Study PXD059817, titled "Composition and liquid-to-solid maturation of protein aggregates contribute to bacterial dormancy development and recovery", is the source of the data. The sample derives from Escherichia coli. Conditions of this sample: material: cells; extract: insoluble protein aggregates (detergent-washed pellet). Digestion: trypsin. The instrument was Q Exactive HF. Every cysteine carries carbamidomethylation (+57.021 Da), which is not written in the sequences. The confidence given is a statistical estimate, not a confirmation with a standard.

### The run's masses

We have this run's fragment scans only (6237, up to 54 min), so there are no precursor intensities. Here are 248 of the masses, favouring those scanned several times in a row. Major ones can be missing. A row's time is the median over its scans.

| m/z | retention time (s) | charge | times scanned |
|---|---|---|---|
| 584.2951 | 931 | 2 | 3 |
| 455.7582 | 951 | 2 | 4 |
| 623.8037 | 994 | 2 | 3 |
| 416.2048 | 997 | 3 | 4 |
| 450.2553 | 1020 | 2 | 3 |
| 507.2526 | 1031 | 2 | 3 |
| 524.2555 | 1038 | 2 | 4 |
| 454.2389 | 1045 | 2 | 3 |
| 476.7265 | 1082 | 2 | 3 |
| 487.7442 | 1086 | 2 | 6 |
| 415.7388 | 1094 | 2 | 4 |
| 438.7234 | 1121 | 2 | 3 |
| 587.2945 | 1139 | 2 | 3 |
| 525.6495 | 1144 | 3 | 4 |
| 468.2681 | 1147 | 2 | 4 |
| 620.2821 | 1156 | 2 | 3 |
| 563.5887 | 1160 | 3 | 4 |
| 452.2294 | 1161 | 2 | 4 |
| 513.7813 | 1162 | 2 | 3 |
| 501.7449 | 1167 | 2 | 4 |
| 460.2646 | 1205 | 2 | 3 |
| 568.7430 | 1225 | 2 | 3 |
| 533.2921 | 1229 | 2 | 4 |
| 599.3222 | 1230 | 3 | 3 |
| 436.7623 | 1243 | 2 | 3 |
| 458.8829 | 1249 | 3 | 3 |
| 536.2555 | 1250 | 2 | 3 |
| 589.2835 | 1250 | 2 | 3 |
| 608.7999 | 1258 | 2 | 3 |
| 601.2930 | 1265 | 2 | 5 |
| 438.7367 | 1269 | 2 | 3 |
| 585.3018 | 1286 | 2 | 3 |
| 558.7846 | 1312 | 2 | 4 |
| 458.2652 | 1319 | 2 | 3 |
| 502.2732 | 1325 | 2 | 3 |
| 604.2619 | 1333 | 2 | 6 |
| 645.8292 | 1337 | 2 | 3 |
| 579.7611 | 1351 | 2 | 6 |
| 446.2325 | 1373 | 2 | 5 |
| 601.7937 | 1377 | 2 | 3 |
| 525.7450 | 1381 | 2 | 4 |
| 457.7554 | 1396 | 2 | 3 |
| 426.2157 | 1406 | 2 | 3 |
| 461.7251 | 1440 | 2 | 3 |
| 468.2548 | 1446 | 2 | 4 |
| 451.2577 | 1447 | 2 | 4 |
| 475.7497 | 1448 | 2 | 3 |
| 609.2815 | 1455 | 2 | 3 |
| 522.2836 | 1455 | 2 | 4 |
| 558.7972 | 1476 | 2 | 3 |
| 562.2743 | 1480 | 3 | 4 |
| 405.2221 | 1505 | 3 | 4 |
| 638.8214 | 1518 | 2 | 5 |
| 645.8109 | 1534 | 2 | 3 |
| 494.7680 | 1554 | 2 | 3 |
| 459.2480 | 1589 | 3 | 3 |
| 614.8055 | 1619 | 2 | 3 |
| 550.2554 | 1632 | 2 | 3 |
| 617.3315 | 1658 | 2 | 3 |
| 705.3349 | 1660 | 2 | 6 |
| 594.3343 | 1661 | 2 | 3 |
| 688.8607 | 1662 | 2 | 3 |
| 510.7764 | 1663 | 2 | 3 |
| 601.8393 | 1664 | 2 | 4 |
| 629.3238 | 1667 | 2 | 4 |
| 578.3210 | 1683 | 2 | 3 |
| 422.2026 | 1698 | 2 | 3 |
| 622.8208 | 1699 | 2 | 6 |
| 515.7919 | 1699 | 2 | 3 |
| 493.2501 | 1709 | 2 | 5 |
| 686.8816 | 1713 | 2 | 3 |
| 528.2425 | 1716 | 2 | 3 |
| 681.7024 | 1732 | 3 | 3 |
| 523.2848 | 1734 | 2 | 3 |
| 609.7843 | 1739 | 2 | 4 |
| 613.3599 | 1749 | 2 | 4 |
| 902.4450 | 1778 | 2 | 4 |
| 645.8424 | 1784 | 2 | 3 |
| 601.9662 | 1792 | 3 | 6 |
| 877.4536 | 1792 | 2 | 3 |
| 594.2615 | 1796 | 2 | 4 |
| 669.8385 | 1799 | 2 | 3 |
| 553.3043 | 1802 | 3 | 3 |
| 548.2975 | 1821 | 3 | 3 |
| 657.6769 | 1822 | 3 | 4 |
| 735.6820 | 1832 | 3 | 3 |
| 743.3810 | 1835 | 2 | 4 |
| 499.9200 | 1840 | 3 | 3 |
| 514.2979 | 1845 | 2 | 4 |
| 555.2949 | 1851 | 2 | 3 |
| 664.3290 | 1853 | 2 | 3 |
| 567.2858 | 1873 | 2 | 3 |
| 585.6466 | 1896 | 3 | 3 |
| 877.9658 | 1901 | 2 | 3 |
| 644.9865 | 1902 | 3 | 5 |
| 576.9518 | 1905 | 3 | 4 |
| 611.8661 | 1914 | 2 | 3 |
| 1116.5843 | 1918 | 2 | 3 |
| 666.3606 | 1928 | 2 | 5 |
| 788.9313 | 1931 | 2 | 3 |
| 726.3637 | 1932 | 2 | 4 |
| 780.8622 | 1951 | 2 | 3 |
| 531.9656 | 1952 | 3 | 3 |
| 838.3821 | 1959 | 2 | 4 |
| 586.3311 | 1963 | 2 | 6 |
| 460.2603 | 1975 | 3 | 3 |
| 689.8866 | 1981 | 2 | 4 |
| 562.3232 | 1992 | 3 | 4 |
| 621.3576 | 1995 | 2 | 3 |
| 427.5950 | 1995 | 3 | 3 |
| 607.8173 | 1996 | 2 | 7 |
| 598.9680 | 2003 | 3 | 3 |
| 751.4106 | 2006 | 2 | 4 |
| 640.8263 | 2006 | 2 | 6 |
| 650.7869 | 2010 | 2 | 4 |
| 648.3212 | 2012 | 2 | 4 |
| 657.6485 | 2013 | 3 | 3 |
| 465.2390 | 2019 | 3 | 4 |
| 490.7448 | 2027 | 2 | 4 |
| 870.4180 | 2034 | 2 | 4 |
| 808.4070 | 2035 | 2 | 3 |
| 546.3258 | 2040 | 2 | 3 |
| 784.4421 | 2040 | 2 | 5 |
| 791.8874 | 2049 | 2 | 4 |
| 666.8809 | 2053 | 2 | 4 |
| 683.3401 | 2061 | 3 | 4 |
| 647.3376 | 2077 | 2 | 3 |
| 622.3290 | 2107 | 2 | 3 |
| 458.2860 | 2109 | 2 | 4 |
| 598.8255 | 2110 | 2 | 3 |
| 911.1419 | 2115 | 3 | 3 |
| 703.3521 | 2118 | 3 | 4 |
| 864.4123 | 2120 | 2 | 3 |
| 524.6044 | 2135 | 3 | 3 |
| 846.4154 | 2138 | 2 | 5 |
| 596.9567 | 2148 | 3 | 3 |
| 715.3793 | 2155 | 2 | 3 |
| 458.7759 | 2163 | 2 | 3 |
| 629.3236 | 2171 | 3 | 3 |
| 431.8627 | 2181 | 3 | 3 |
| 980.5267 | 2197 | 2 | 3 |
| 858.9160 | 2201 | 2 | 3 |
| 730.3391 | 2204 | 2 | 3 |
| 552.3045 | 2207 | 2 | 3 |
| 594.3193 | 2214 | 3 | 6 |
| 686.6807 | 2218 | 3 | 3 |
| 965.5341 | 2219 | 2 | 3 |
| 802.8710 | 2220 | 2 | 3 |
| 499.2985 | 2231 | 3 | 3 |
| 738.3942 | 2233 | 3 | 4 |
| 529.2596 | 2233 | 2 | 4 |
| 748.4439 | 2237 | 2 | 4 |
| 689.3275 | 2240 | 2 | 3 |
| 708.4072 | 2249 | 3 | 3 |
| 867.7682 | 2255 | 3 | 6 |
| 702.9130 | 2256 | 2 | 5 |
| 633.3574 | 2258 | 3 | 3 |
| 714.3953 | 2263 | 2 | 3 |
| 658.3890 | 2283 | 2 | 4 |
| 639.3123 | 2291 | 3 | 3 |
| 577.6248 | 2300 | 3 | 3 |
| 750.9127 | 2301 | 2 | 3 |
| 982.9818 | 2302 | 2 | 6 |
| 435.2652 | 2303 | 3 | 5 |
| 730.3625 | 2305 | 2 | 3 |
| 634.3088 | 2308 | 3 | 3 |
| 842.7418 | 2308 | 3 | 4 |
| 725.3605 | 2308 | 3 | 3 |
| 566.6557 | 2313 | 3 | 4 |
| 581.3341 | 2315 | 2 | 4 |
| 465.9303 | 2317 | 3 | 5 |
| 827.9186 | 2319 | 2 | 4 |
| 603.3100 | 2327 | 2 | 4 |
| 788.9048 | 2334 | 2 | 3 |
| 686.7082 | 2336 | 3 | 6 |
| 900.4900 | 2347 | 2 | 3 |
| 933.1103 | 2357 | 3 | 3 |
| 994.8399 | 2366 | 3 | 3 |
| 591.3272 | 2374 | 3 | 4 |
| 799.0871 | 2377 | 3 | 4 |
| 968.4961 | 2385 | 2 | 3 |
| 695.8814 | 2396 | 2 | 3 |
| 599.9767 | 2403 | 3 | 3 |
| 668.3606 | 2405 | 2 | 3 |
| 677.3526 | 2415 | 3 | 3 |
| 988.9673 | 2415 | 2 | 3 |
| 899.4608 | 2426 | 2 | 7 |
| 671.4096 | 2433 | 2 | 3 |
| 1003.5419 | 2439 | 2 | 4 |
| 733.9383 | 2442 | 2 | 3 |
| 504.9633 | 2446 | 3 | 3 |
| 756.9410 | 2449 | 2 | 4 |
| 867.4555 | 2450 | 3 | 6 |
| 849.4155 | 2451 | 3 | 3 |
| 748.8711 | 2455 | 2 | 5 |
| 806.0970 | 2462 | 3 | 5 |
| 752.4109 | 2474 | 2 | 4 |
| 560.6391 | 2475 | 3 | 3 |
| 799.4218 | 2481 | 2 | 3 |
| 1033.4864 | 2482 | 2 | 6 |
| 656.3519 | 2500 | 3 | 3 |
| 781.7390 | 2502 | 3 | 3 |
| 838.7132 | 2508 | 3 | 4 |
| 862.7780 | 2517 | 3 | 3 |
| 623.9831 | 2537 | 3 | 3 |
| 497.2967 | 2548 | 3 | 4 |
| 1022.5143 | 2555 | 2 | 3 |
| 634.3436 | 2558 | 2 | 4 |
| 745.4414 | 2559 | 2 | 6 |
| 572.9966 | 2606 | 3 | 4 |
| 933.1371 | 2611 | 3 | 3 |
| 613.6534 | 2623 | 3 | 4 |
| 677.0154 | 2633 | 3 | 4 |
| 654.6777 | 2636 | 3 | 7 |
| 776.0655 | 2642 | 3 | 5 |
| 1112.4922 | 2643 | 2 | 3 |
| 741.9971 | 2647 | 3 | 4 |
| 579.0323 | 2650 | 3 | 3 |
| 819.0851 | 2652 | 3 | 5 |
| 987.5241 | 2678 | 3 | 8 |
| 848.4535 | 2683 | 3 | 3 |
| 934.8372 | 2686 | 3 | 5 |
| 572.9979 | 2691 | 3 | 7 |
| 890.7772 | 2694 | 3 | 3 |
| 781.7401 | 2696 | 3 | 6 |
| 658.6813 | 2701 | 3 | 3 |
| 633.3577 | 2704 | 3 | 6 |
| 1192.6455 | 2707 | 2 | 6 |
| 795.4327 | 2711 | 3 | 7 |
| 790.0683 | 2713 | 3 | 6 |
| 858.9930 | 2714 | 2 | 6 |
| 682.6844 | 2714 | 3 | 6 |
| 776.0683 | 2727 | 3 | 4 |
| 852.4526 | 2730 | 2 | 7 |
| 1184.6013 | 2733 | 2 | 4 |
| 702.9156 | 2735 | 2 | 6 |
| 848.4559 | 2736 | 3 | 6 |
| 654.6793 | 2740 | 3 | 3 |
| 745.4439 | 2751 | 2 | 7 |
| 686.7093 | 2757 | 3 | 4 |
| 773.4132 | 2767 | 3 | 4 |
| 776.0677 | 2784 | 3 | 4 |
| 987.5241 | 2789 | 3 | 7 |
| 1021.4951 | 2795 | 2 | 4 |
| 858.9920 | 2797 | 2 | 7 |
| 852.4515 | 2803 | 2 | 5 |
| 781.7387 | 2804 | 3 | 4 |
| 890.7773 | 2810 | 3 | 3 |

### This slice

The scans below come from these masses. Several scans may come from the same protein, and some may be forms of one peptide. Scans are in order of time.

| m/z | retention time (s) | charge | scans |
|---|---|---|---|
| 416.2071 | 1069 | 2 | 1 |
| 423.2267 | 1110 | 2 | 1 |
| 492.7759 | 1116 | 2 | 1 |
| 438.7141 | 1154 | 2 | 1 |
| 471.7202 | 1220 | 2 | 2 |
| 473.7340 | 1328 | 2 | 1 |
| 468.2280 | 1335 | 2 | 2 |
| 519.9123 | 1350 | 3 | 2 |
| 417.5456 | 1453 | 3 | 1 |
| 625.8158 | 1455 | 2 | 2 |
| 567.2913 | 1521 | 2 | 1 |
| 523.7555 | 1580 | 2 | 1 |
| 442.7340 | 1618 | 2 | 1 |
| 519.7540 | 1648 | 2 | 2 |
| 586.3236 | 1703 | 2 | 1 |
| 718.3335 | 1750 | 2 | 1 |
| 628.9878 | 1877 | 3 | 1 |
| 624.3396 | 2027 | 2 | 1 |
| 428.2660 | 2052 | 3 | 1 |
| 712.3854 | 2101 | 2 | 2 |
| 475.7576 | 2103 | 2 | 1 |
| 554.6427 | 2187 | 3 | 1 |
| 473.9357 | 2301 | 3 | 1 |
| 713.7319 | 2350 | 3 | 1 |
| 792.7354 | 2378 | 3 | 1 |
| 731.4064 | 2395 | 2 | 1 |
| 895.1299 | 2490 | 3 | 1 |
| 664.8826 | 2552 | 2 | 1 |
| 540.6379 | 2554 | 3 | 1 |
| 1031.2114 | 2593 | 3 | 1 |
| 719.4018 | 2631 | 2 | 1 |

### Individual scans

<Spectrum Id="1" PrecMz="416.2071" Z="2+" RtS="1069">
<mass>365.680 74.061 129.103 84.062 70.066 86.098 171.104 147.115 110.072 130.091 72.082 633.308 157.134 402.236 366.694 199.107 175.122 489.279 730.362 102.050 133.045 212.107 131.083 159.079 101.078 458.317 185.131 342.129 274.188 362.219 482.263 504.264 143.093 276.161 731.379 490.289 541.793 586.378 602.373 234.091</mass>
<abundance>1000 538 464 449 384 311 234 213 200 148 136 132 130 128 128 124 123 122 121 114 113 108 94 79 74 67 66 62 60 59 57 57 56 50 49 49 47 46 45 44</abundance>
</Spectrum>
Candidate: TPEDIEK
Assignment confidence: high, 95%
Lower-ranked matches: -
Protein: Methionine aminopeptidase (map, P0AE20)
Fragment assignments: 70.066: Imm-P; 74.061: a1; 86.098: Imm-L/I; 129.103: y1-H2O; 147.115: y1; 199.107: b2; 276.161: y2; 342.129: int. PED; 365.680: y6^2; 504.264: y4; 633.308: y5; 730.362: y6

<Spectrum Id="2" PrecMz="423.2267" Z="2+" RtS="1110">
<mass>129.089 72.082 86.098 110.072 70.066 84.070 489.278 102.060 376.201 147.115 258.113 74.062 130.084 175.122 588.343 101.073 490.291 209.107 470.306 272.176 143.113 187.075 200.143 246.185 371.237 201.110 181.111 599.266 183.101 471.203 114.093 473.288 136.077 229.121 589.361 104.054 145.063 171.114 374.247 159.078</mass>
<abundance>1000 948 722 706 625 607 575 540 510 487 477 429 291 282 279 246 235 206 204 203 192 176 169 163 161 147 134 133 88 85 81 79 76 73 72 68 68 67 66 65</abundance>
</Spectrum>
Candidate: AGEVLSNR
Assignment confidence: high, 95%
Lower-ranked matches: -
Protein: NADH-quinone oxidoreductase subunit J (nuoJ, P0AFE2)
Fragment assignments: 72.082: Imm-V; 86.098: Imm-L/I; 101.073: a2; 175.122: y1; 258.113: b3; 376.201: y3; 489.278: y4; 588.343: y5

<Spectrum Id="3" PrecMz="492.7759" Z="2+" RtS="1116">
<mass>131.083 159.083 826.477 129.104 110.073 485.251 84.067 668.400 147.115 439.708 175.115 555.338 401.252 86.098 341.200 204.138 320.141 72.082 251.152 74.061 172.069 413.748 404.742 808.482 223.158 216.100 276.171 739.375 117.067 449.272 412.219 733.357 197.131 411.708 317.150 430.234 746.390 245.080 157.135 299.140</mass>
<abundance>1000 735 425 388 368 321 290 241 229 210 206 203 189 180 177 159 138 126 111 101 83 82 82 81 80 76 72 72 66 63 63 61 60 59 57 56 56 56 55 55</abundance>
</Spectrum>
Candidate: SAGTITLHGK
Assignment confidence: very high, 99%
Lower-ranked matches: -
Protein: Galactose/methyl galactoside import ATP-binding protein MglA (mglA, Q8X5D9)
Fragment assignments: 74.061: Imm-T; 86.098: Imm-L/I; 110.073: Imm-H; 129.104: y1-H2O; 131.083: a2; 147.115: y1; 204.138: y2; 216.100: b3; 223.158: int. LH-CO; 251.152: int. LH; 299.140: b4-H2O; 317.150: b4; 341.200: y3; 404.742: y8-H2O^2; 412.219: b5-H2O; 413.748: y8^2; 430.234: b5; 449.272: y9^2; 555.338: y5; 668.400: y6; 808.482: y8-H2O; 826.477: y8

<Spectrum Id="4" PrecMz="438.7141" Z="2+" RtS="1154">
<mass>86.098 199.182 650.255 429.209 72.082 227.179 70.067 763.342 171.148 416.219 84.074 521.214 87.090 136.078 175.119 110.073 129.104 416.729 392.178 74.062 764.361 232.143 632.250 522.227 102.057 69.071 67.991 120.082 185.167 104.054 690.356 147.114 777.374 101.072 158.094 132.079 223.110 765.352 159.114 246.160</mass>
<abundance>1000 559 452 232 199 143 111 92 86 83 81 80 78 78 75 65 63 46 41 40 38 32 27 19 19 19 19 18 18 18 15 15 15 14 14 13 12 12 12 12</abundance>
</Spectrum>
Candidate: IIEECGR
Assignment confidence: very high, 99%
Lower-ranked matches: -
Protein: Uncharacterized oxidoreductase YghA (yghA, P0AG85)
Fragment assignments: 86.098: Imm-L/I; 102.057: Imm-E; 158.094: y1-NH3; 175.119: y1; 199.182: a2; 227.179: b2; 232.143: y2; 392.178: y3; 521.214: y4; 632.250: y5-H2O; 650.255: y5; 763.342: y6

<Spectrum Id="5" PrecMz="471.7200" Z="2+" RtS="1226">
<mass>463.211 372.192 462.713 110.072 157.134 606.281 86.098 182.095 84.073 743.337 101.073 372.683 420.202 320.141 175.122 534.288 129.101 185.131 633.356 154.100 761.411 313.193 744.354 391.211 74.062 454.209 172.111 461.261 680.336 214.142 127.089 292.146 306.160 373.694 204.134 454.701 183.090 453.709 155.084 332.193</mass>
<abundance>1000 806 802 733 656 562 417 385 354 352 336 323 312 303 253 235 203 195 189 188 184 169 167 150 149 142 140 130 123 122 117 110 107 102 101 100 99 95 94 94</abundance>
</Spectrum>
Candidate: QAHWNMR
Assignment confidence: very high, 99%
Lower-ranked matches: -
Protein: DNA protection during starvation protein (dps, P0ABT3)
Fragment assignments: 101.073: a1; 110.072: Imm-H; 172.111: a2; 175.122: y1; 182.095: b2-H2O; 306.160: y2; 320.141: b3-NH3; 420.202: y3; 462.713: precursor-H2O^2; 463.211: precursor-NH3^2; 606.281: y4; 743.337: y5

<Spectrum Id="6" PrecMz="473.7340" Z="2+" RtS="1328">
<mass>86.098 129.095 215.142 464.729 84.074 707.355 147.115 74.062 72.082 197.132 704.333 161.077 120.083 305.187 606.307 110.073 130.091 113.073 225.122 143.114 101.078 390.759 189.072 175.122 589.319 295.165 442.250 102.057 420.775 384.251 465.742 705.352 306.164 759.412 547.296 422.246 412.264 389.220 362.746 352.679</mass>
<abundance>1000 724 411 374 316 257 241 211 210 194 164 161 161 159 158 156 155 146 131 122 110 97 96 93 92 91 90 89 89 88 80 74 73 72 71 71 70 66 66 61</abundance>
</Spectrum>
Candidate: EIDFHSAK
Assignment confidence: very high, 99%
Lower-ranked matches: -
Protein: Galactose/methyl galactoside import ATP-binding protein MglA (mglA, Q8X5D9)
Fragment assignments: 86.098: Imm-L/I; 102.057: a1; 110.073: Imm-H; 120.083: Imm-F; 147.115: y1; 215.142: a2; 295.165: y5^2; 305.187: y3; 352.679: y6^2; 442.250: y4; 589.319: y5

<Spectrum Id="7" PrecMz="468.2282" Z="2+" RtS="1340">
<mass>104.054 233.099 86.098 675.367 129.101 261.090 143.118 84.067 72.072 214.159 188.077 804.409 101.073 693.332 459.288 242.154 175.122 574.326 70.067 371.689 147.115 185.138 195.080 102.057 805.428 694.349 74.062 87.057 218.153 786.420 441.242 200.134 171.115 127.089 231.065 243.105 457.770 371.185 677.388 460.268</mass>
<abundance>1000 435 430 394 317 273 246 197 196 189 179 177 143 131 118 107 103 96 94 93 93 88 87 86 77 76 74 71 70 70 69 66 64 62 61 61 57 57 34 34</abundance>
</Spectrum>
Candidate: METDLQAK
Assignment confidence: very high, 99%
Lower-ranked matches: -
Protein: Chaperone protein Skp (skp, P0AEU9)
Fragment assignments: 86.098: Imm-L/I; 104.054: Imm-M; 129.101: y1-H2O; 147.115: y1; 218.153: y2; 233.099: a2; 261.090: b2; 459.288: y4; 574.326: y5; 675.367: y6; 804.409: y7

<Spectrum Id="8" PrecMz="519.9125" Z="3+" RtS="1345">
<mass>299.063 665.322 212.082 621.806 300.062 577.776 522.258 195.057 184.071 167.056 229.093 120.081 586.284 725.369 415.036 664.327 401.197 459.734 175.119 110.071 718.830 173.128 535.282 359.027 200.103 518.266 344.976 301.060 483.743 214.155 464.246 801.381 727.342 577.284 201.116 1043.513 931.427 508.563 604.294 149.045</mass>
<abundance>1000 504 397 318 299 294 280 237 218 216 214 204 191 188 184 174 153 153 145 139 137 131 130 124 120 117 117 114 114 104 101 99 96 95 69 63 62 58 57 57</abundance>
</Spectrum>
Candidate: NNSAQLEHEATTSR
Assignment confidence: very high, 99%
Lower-ranked matches: -
Protein: Iron-sulfur cluster assembly protein SufB (sufB, P77522)
Fragment assignments: 110.071: Imm-H; 175.119: y1; 200.103: int. AQ; 229.093: b2; 401.197: y7^2; 464.246: y4; 522.258: y9^2; 535.282: y5; 577.284: y10-H2O^2; 577.776: y10-NH3^2; 586.284: y10^2; 621.806: y11^2; 664.327: y6; 665.322: y12^2; 801.381: y7; 1043.513: y9

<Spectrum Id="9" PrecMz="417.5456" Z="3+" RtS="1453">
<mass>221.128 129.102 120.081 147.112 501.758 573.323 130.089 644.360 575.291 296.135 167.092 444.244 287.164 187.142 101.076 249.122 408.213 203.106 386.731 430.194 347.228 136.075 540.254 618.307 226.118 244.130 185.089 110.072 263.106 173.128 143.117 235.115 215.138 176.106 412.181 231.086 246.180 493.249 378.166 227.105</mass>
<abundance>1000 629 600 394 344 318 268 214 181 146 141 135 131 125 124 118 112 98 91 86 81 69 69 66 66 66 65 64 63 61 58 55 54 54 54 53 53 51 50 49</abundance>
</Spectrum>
Candidate: TFDDKAPETVK
Assignment confidence: very high, 99%
Lower-ranked matches: -
Protein: Peptidyl-prolyl cis-trans isomerase B (ppiB, P23869)
Fragment assignments: 120.081: Imm-F; 129.102: y1-H2O; 147.112: y1; 221.128: a2; 244.130: int. DK; 246.180: y2; 249.122: b2; 287.164: y5^2; 347.228: y3; 386.731: y7^2; 430.194: int. DDKA; 444.244: y8^2; 493.249: y9-NH3^2; 501.758: y9^2; 573.323: y5; 575.291: y10^2; 644.360: y6

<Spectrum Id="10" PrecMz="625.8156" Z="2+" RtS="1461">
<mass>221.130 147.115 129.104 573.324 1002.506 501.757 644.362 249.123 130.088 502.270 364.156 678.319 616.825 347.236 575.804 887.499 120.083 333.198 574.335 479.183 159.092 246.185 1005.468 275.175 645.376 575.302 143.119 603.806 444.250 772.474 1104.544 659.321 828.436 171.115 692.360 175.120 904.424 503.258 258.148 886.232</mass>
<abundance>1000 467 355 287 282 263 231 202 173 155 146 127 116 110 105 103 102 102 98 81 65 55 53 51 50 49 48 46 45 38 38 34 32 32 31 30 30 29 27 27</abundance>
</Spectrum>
The same neutral mass as scan 9, in a different charge state and at about the same time. The peaks in common include scan 9's y1, y2, y3, y5, y6, y8^2, y9^2 and y10^2.
Candidate: TFDDKAPETVK
Assignment confidence: very high, 99%
Lower-ranked matches: -
Protein: Peptidyl-prolyl cis-trans isomerase B (ppiB, P23869)
Fragment assignments: 120.083: Imm-F; 129.104: y1-H2O; 130.088: y1-NH3; 147.115: y1; 221.130: a2; 246.185: y2; 249.123: b2; 347.236: y3; 364.156: b3; 444.250: y8^2; 479.183: b4; 501.757: y9^2; 573.324: y5; 575.302: y10^2; 616.825: precursor-H2O^2; 644.362: y6; 678.319: b6; 772.474: y7; 887.499: y8; 904.424: b8; 1002.506: y9; 1005.468: b9; 1104.544: b10

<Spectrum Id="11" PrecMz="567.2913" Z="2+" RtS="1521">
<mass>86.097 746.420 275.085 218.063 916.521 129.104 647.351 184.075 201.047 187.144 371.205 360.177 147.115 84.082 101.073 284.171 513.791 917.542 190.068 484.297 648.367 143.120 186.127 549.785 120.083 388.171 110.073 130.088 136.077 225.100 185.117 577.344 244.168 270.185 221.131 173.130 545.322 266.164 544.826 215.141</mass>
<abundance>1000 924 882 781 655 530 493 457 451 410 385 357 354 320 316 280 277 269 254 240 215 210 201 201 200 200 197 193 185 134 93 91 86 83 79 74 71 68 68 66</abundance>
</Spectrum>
Candidate: GCGIVYISHK
Assignment confidence: very high, 99%
Lower-ranked matches: -
Protein: Galactose/methyl galactoside import ATP-binding protein MglA (mglA, Q8X5D9)
Fragment assignments: 84.082: Imm-K-NH3; 86.097: Imm-L/I; 110.073: Imm-H; 129.104: y1-H2O; 130.088: y1-NH3; 136.077: Imm-Y; 147.115: y1; 190.068: a2; 218.063: b2; 225.100: int. SH; 266.164: y2-H2O; 270.185: int. GIV; 275.085: b3; 284.171: y2; 371.205: y3; 388.171: b4; 484.297: y4; 647.351: y5; 746.420: y6; 916.521: y8

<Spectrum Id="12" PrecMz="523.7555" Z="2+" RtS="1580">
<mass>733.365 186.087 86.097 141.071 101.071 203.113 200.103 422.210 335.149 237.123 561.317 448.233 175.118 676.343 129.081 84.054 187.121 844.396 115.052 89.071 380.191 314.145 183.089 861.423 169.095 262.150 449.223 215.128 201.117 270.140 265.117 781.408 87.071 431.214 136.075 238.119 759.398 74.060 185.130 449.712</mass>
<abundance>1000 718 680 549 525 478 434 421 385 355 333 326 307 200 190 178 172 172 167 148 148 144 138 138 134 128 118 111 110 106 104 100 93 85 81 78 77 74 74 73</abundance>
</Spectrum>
Candidate: GGAQGDLLCR
Assignment confidence: very high, 99%
Lower-ranked matches: -
Protein: Chaperone protein DnaJ (dnaJ, P08622)
Fragment assignments: 86.097: Imm-L/I; 101.071: Imm-Q; 175.118: y1; 186.087: b3; 200.103: int. AQ; 314.145: b4; 335.149: y2; 422.210: y7-H2O^2; 431.214: y7^2; 448.233: y3; 561.317: y4; 676.343: y5; 733.365: y6; 844.396: y7-NH3; 861.423: y7

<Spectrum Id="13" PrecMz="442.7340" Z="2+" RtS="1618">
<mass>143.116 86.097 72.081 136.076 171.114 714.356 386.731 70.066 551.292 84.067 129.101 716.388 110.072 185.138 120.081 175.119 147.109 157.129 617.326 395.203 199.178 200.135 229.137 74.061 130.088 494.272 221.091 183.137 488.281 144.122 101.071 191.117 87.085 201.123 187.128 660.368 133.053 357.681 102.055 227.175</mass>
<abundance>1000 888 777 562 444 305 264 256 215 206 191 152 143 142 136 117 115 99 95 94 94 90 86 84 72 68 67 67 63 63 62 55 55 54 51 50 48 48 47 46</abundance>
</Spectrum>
Candidate: AVYGVGYR
Assignment confidence: very high, 99%
Lower-ranked matches: -
Protein: Transcriptional regulatory protein BaeR (baeR, P69228)
Fragment assignments: 72.081: Imm-V; 136.076: Imm-Y; 143.116: a2; 144.122: a2 13C; 171.114: b2; 175.119: y1; 221.091: int. YG; 357.681: y6^2; 395.203: y3; 494.272: y4; 551.292: y5; 714.356: y6

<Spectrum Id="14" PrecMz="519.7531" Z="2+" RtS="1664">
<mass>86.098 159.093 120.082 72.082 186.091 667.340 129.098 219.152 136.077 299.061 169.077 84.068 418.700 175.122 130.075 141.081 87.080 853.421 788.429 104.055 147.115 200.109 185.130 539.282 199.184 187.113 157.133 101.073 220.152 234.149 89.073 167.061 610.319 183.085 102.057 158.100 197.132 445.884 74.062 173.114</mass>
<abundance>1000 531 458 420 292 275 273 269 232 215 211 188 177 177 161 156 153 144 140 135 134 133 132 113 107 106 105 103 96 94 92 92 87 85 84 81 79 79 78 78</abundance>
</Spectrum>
Candidate: ANWGAYAASK
Assignment confidence: very high, 99%
Lower-ranked matches: -
Protein: Uncharacterized oxidoreductase YciK (yciK, P31808)
Fragment assignments: 136.077: Imm-Y; 147.115: y1; 159.093: Imm-W; 186.091: b2; 234.149: y2; 418.700: y8-NH3^2; 539.282: y5; 610.319: y6; 667.340: y7; 853.421: y8

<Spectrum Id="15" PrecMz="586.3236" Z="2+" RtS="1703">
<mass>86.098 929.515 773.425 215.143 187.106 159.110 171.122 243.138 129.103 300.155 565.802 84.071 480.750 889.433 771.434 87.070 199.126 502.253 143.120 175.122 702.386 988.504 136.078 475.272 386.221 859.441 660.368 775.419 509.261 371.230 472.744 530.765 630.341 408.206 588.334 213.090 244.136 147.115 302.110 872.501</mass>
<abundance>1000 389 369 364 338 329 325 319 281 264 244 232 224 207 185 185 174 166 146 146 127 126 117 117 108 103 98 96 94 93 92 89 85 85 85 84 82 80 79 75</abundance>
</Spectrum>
Candidate: IEGVANLQATR
Assignment confidence: very high, 99%
Lower-ranked matches: -
Protein: Putative N-acetylmannosamine-6-phosphate 2-epimerase (nanE, Q8X9G9)
Fragment assignments: 86.098: Imm-L/I; 175.122: y1; 215.143: a2; 243.138: b2; 300.155: b3; 475.272: y4; 702.386: y6; 773.425: y7; 872.501: y8; 929.515: y9

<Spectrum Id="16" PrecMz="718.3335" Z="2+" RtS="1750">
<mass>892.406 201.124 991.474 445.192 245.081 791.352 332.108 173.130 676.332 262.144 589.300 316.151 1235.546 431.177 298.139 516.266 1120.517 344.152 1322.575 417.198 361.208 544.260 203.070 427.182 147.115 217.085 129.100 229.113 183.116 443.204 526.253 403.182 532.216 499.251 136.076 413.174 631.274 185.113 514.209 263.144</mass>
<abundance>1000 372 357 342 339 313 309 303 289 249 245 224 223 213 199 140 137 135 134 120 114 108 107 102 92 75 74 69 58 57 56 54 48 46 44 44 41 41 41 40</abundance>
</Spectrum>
Candidate: LSDEVTDSPMVDK
Assignment confidence: very high, 99%
Lower-ranked matches: -
Protein: MltA-interacting protein (mipA, P0A908)
Fragment assignments: 129.100: y1-H2O; 147.115: y1; 173.130: a2; 201.124: b2; 298.139: b3-H2O; 316.151: b3; 332.108: int. SDE; 361.208: y3; 403.182: int. VTDS; 417.198: a4; 427.182: b4-H2O; 431.177: int. SDEV; 445.192: b4; 516.266: a5; 526.253: b5-H2O; 544.260: b5; 589.300: y5; 676.332: y6; 791.352: y7; 892.406: y8; 991.474: y9; 1120.517: y10; 1235.546: y11; 1322.575: y12

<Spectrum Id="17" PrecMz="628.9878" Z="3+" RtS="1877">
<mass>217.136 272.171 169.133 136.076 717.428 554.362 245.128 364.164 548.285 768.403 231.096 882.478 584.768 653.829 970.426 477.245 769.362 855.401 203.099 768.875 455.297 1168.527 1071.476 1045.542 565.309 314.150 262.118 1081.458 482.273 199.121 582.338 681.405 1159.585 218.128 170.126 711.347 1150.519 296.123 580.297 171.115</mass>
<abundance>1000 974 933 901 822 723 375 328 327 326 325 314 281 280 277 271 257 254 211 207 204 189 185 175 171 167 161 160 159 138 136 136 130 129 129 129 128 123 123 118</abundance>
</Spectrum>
Candidate: KGGVIVYPTDSGYALGCK
Assignment confidence: very high, 99%
Lower-ranked matches: -
Protein: Uncharacterized protein YciO (yciO, P0AFR4)
Fragment assignments: 136.076: Imm-Y; 364.164: y3; 455.297: b5; 477.245: y4; 548.285: y5; 554.362: b6; 584.768: y11^2; 711.347: y6; 717.428: b7; 855.401: y8; 970.426: y9; 1071.476: y10; 1150.519: y11-H2O; 1168.527: y11

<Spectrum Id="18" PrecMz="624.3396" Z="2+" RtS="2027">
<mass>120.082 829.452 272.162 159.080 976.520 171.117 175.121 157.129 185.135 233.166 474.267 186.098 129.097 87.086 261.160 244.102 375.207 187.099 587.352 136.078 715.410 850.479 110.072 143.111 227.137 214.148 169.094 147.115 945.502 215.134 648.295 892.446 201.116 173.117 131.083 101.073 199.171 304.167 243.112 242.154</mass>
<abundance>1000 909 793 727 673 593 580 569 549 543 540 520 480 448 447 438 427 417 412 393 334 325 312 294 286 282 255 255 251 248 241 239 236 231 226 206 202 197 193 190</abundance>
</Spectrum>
Candidate: SALFNQIVAER
Assignment confidence: very high, 99%
Lower-ranked matches: -
Protein: tRNA pseudouridine synthase D (truD, Q57261)
Fragment assignments: 120.082: Imm-F; 131.083: a2; 175.121: y1; 272.162: b3; 474.267: y4; 587.352: y5; 715.410: y6; 829.452: y7; 976.520: y8

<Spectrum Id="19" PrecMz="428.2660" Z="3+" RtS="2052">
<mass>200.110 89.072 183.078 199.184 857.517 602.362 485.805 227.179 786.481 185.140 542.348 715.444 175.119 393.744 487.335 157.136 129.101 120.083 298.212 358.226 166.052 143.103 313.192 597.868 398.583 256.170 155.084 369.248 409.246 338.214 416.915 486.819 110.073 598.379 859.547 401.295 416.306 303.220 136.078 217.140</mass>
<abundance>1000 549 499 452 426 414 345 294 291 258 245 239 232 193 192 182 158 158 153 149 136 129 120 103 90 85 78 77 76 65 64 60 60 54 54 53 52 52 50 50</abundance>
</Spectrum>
Candidate: AQLLAAIDALKR
Assignment confidence: very high, 99%
Lower-ranked matches: -
Protein: Cytoplasmic alpha-amylase (amyA, P26612)
Fragment assignments: 175.119: y1; 183.078: b2-NH3; 298.212: int. LLA; 358.226: y6^2; 369.248: int. LLAA; 393.744: y7^2; 409.246: b4-NH3; 485.805: y9^2; 487.335: y4; 542.348: y10^2; 597.868: y11-NH3^2; 602.362: y5; 715.444: y6; 786.481: y7; 857.517: y8

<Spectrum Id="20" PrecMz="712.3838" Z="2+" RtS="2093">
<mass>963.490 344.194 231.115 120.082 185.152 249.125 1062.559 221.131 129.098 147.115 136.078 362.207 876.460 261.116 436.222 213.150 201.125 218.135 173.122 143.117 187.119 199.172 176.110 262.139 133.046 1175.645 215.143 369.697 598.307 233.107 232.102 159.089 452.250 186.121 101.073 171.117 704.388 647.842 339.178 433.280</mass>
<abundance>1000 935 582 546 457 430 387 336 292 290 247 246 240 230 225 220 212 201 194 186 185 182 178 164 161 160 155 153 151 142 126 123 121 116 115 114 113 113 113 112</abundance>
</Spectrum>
Candidate: FTLVSAQQLSMAK
Assignment confidence: very high, 99%
Lower-ranked matches: -
Protein: Penicillin-binding protein activator LpoB (lpoB, P0AB39)
Fragment assignments: 120.082: Imm-F; 147.115: y1; 201.125: y2-NH3; 221.131: a2; 231.115: b2-H2O; 249.125: b2; 344.194: b3-H2O; 362.207: b3; 436.222: y4; 876.460: y8; 963.490: y9; 1062.559: y10; 1175.645: y11

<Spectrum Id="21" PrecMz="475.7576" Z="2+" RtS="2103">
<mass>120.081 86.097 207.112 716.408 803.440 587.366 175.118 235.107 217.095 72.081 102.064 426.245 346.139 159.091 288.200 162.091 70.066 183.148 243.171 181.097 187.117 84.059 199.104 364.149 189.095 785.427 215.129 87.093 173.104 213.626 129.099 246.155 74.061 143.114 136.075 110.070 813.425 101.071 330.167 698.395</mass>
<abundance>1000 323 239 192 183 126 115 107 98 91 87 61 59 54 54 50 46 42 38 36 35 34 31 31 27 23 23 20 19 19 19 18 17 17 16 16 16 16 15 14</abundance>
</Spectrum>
Candidate: FSELWLR
Assignment confidence: very high, 98%
Lower-ranked matches: -
Protein: Phenylalanine--tRNA ligase beta subunit (pheT, Q8XE32)
Fragment assignments: 86.097: Imm-L/I; 120.081: Imm-F; 159.091: Imm-W; 175.118: y1; 207.112: a2; 217.095: b2-H2O; 235.107: b2; 288.200: y2; 330.167: int. SEL; 346.139: b3-H2O; 364.149: b3; 587.366: y4; 698.395: y5-H2O; 716.408: y5; 785.427: y6-H2O; 803.440: y6

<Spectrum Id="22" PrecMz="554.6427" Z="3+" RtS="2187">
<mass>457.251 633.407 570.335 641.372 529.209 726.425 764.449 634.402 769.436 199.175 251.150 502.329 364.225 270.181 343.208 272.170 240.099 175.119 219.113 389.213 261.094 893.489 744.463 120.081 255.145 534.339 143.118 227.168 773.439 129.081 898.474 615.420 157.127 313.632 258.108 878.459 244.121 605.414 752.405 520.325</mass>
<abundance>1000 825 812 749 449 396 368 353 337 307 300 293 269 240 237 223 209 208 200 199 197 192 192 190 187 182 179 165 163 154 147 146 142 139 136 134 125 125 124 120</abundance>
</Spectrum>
Candidate: LHILGVMEQAINAPR
Assignment confidence: very high, 99%
Lower-ranked matches: -
Protein: Polyribonucleotide nucleotidyltransferase (pnp, Q8X9M3)
Fragment assignments: 175.119: y1; 240.099: int. EQ-H2O; 251.150: b2; 255.145: y2-NH3; 258.108: int. EQ; 270.181: int. LGV; 272.170: y2; 343.208: y3; 457.251: y4; 534.339: b5; 570.335: y5; 605.414: a6; 633.407: b6; 641.372: y6; 752.405: y7-NH3; 764.449: b7; 769.436: y7; 893.489: b8; 898.474: y8

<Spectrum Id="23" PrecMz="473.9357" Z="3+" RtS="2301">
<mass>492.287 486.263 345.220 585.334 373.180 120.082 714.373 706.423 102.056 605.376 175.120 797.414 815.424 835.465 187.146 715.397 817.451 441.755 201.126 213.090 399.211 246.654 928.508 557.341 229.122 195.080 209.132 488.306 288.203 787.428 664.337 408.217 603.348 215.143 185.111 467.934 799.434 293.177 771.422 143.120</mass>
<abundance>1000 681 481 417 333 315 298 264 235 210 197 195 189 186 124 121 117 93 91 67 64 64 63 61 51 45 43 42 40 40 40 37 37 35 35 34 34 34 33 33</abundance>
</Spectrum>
Candidate: RTDIVETLFGIR
Assignment confidence: very high, 99%
Lower-ranked matches: -
Protein: Galactose/methyl galactoside import ATP-binding protein MglA (mglA, Q8X5D9)
Fragment assignments: 102.056: Imm-E; 120.082: Imm-F; 175.120: y1; 246.654: y4^2; 288.203: y2; 293.177: b5^2; 345.220: y3; 373.180: b3; 399.211: b7-H2O^2; 408.217: b7^2; 467.934: precursor-H2O^3; 486.263: b4; 492.287: y4; 557.341: a5; 585.334: b5; 605.376: y5; 706.423: y6; 714.373: b6; 787.428: a7; 797.414: b7-H2O; 815.424: b7; 817.451: y7-H2O; 835.465: y7; 928.508: b8

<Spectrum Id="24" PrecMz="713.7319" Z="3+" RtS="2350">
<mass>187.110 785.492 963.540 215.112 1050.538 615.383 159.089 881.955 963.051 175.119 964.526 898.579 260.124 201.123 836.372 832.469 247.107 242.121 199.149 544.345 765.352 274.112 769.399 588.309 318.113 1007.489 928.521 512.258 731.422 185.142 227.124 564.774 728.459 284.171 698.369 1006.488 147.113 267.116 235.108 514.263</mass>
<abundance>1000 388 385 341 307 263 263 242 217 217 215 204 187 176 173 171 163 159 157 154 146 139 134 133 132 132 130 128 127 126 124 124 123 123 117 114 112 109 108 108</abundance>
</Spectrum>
Candidate: DVSFDLHKGEILGIAGLVGAK
Assignment confidence: high, 90%
Lower-ranked matches: -
Protein: Galactose/methyl galactoside import ATP-binding protein MglA (mglA, Q8X5D9)
Fragment assignments: 147.113: y1; 187.110: a2; 201.123: y2-NH3; 544.345: y6; 564.774: b10^2; 615.383: y7; 728.459: y8; 785.492: y9; 898.579: y10; 963.051: y19^2

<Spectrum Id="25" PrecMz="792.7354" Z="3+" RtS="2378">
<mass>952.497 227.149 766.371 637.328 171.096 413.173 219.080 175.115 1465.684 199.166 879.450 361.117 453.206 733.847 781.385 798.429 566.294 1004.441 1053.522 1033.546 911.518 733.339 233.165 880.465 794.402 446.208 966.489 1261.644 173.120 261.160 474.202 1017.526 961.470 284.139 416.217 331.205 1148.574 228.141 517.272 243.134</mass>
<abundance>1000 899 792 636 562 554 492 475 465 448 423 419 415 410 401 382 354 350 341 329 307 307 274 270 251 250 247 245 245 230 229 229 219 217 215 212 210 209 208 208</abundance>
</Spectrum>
Candidate: LLVAASNELPEADSSLEALYDR
Assignment confidence: high, 90%
Lower-ranked matches: -
Protein: Regulatory ATPase RavA (ravA, Q8XAX4)
Fragment assignments: 175.115: y1; 453.206: y3; 566.294: y4; 637.328: y5; 733.339: y13^2; 733.847: y13^2 13C; 766.371: y6; 781.385: y14-NH3^2; 798.429: b8; 879.450: y7; 911.518: b9; 966.489: y8; 1053.522: y9; 1465.684: y13

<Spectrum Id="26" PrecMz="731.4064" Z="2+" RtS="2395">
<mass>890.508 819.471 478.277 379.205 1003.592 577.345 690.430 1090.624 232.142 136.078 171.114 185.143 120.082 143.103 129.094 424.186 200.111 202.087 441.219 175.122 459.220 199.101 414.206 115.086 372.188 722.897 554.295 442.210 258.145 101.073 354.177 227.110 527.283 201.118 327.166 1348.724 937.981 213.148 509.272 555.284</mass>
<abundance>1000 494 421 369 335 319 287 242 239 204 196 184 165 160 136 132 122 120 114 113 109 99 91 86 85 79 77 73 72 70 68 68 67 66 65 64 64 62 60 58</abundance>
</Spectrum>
Candidate: LGSNSLAELVVFGR
Assignment confidence: very high, 99%
Lower-ranked matches: -
Protein: Fumarate reductase flavoprotein subunit (frdA, P00363)
Fragment assignments: 120.082: Imm-F; 171.114: b2; 175.122: y1; 232.142: y2; 258.145: b3; 354.177: b4-H2O; 372.188: b4; 379.205: y3; 459.220: b5; 478.277: y4; 554.295: b6-H2O; 577.345: y5; 690.430: y6; 722.897: precursor-NH3^2; 819.471: y7; 890.508: y8; 1003.592: y9; 1090.624: y10; 1348.724: y13

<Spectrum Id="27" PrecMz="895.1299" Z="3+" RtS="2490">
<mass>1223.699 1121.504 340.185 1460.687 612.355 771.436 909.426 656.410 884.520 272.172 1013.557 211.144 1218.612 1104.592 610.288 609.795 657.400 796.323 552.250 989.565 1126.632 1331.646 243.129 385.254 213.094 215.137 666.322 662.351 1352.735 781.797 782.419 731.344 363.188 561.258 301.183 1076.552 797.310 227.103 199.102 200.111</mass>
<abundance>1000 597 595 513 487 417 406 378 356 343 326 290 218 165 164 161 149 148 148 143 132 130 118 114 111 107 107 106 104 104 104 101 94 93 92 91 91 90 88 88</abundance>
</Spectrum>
Candidate: AQCLAHDLPDPLEPLEIDGTLLPR
Assignment confidence: high, 90%
Lower-ranked matches: -
Protein: Glycerol-3-phosphate acyltransferase (plsB, P58130)
Fragment assignments: 211.144: int. LP; 215.137: int. TL; 227.103: int. EP; 272.172: y2; 340.185: int. PLE; 385.254: y3; 552.250: b10-H2O^2; 561.258: b10^2; 612.355: y11^2; 656.410: y6; 666.322: b12^2; 771.436: y7; 884.520: y8; 909.426: b8; 1013.557: y9; 1121.504: b10; 1126.632: y10; 1223.699: y11; 1331.646: b12; 1352.735: y12; 1460.687: b13

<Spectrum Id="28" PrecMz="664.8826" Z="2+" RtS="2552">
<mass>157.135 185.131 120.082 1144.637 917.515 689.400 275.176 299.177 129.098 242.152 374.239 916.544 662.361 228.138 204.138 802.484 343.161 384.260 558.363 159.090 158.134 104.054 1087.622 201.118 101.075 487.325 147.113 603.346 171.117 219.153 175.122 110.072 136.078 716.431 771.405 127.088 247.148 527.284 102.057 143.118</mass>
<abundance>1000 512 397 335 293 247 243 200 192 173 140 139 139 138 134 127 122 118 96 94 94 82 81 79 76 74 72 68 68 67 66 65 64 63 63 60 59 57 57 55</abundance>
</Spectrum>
Candidate: ALGGLDIMALVAGK
Assignment confidence: very high, 99%
Lower-ranked matches: -
Protein: Uncharacterized oxidoreductase YghA (yghA, P0AG85)
Fragment assignments: 104.054: Imm-M; 147.113: y1; 157.135: a2; 185.131: b2; 204.138: y2; 242.152: b3; 275.176: y3; 299.177: b4; 343.161: int. GGLD; 374.239: y4; 487.325: y5; 527.284: b6; 558.363: y6; 689.400: y7; 771.405: b8; 802.484: y8; 917.515: y9; 1087.622: y11; 1144.637: y12

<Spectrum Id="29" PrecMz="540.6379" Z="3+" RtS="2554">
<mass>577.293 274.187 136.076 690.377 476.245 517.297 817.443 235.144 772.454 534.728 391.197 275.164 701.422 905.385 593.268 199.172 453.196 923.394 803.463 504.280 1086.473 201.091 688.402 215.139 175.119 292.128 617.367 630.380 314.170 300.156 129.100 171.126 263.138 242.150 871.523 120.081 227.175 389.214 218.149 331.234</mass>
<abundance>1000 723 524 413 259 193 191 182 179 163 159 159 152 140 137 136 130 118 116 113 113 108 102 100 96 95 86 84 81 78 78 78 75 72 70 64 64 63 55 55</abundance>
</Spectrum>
Candidate: VYQLLAELITSDVR
Assignment confidence: very high, 99%
Lower-ranked matches: -
Protein: Glycerol-3-phosphate acyltransferase (plsB, P58130)
Fragment assignments: 136.076: Imm-Y; 175.119: y1; 215.139: int. IT; 227.175: int. LL; 235.144: a2; 242.150: int. QL; 263.138: b2; 274.187: y2; 292.128: int. YQ; 314.170: int. LAE; 389.214: y3; 391.197: b3; 476.245: y4; 504.280: b4; 577.293: y5; 617.367: b5; 688.402: b6; 690.377: y6; 803.463: y7; 817.443: b7

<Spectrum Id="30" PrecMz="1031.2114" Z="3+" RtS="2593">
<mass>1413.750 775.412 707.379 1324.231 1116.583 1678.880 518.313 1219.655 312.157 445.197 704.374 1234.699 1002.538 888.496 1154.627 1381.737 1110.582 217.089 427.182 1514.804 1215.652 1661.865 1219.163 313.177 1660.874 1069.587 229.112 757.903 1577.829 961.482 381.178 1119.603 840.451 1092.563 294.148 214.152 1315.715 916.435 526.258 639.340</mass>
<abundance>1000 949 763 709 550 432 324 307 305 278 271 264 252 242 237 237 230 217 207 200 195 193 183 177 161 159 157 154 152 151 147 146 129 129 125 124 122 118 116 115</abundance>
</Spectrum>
Candidate: ESIDPIEAVRPAWLTPTVNNIAADLMVR
Assignment confidence: very high, 99%
Lower-ranked matches: -
Protein: Glycerol-3-phosphate acyltransferase (plsB, P58130)
Fragment assignments: 312.157: b3-H2O; 427.182: b4-H2O; 445.197: b4; 518.313: y4; 704.374: y6; 707.379: y13^2; 757.903: y14^2; 775.412: y7; 888.496: y8; 1002.538: y9; 1069.587: y19^2; 1092.563: b10-H2O; 1110.582: b10; 1116.583: y10; 1154.627: y21^2; 1215.652: y11; 1219.163: y22^2; 1219.655: y22^2 13C; 1315.715: y24-NH3^2; 1324.231: y24^2; 1381.737: y25^2; 1413.750: y13; 1514.804: y14; 1577.829: b14; 1660.874: b15-H2O; 1661.865: b15-NH3; 1678.880: b15

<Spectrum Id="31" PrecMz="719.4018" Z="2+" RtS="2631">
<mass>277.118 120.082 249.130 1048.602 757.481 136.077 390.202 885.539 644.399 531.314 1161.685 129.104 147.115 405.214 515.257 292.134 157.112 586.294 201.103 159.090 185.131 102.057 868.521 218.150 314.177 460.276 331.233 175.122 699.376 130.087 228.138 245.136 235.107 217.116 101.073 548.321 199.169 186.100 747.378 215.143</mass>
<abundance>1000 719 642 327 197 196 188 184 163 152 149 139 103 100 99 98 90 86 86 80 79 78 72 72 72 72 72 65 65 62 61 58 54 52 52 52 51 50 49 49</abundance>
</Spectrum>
Candidate: FEIYQLIAELAK
Assignment confidence: very high, 99%
Lower-ranked matches: -
Protein: Galactose/methyl galactoside import ATP-binding protein MglA (mglA, Q8X5D9)
Fragment assignments: 120.082: Imm-F; 130.087: y1-NH3; 136.077: Imm-Y; 147.115: y1; 218.150: y2; 277.118: b2; 331.233: y3; 390.202: b3; 405.214: int. IYQ; 460.276: y4; 531.314: y5; 644.399: y6; 757.481: y7; 885.539: y8; 1048.602: y9; 1161.685: y10

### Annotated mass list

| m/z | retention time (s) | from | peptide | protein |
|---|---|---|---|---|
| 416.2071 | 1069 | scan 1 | TPEDIEK | map |
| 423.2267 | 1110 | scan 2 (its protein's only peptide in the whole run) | AGEVLSNR | nuoJ (rests on one peptide) |
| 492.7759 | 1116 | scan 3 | SAGTITLHGK | mglA |
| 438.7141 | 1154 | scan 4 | IIEECGR | yghA |
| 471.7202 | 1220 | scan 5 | QAHWNMR | dps |
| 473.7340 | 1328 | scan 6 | EIDFHSAK | mglA |
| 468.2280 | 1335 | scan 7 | METDLQAK | skp |
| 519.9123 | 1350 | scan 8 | NNSAQLEHEATTSR | sufB |
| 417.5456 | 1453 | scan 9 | TFDDKAPETVK | ppiB |
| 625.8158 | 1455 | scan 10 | TFDDKAPETVK | ppiB |
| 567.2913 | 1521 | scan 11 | GCGIVYISHK | mglA |
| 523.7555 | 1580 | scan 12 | GGAQGDLLCR | dnaJ |
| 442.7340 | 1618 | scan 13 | AVYGVGYR | baeR |
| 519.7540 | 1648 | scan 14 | ANWGAYAASK | yciK |
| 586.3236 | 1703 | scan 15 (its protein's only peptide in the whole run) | IEGVANLQATR | nanE (rests on one peptide) |
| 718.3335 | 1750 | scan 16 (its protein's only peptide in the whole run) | LSDEVTDSPMVDK | mipA (rests on one peptide) |
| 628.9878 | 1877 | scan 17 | KGGVIVYPTDSGYALGCK | yciO |
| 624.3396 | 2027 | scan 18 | SALFNQIVAER | truD |
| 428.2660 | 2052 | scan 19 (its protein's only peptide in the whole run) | AQLLAAIDALKR | amyA (rests on one peptide) |
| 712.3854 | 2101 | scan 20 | FTLVSAQQLSMAK | lpoB |
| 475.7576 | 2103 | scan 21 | FSELWLR | pheT |
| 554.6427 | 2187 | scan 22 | LHILGVMEQAINAPR | pnp |
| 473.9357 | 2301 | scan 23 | RTDIVETLFGIR | mglA |
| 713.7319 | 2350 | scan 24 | DVSFDLHKGEILGIAGLVGAK | mglA |
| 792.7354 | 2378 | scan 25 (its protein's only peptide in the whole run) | LLVAASNELPEADSSLEALYDR | ravA (rests on one peptide) |
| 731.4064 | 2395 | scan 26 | LGSNSLAELVVFGR | frdA |
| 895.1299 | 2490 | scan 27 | AQCLAHDLPDPLEPLEIDGTLLPR | plsB |
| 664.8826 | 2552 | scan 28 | ALGGLDIMALVAGK | yghA |
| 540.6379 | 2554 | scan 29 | VYQLLAELITSDVR | plsB |
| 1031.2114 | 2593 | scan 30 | ESIDPIEAVRPAWLTPTVNNIAADLMVR | plsB |
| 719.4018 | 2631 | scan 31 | FEIYQLIAELAK | mglA |

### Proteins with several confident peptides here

- Scans 3, 6, 11, 23, 24 and 31: 6 peptides of Galactose/methyl galactoside import ATP-binding protein MglA (mglA, Q8X5D9). These scans cover residues 76-83, 199-208, 281-313, 316-325 and 443-454 of its 506 residues.
- Scans 4 and 28: 2 peptides of Uncharacterized oxidoreductase YghA (yghA, P0AG85). These scans cover residues 94-100 and 125-138 of its 294 residues.
- Scans 27, 29 and 30: 3 peptides of Glycerol-3-phosphate acyltransferase (plsB, P58130). These scans cover residues 58-81, 488-515 and 783-796 of its 807 residues.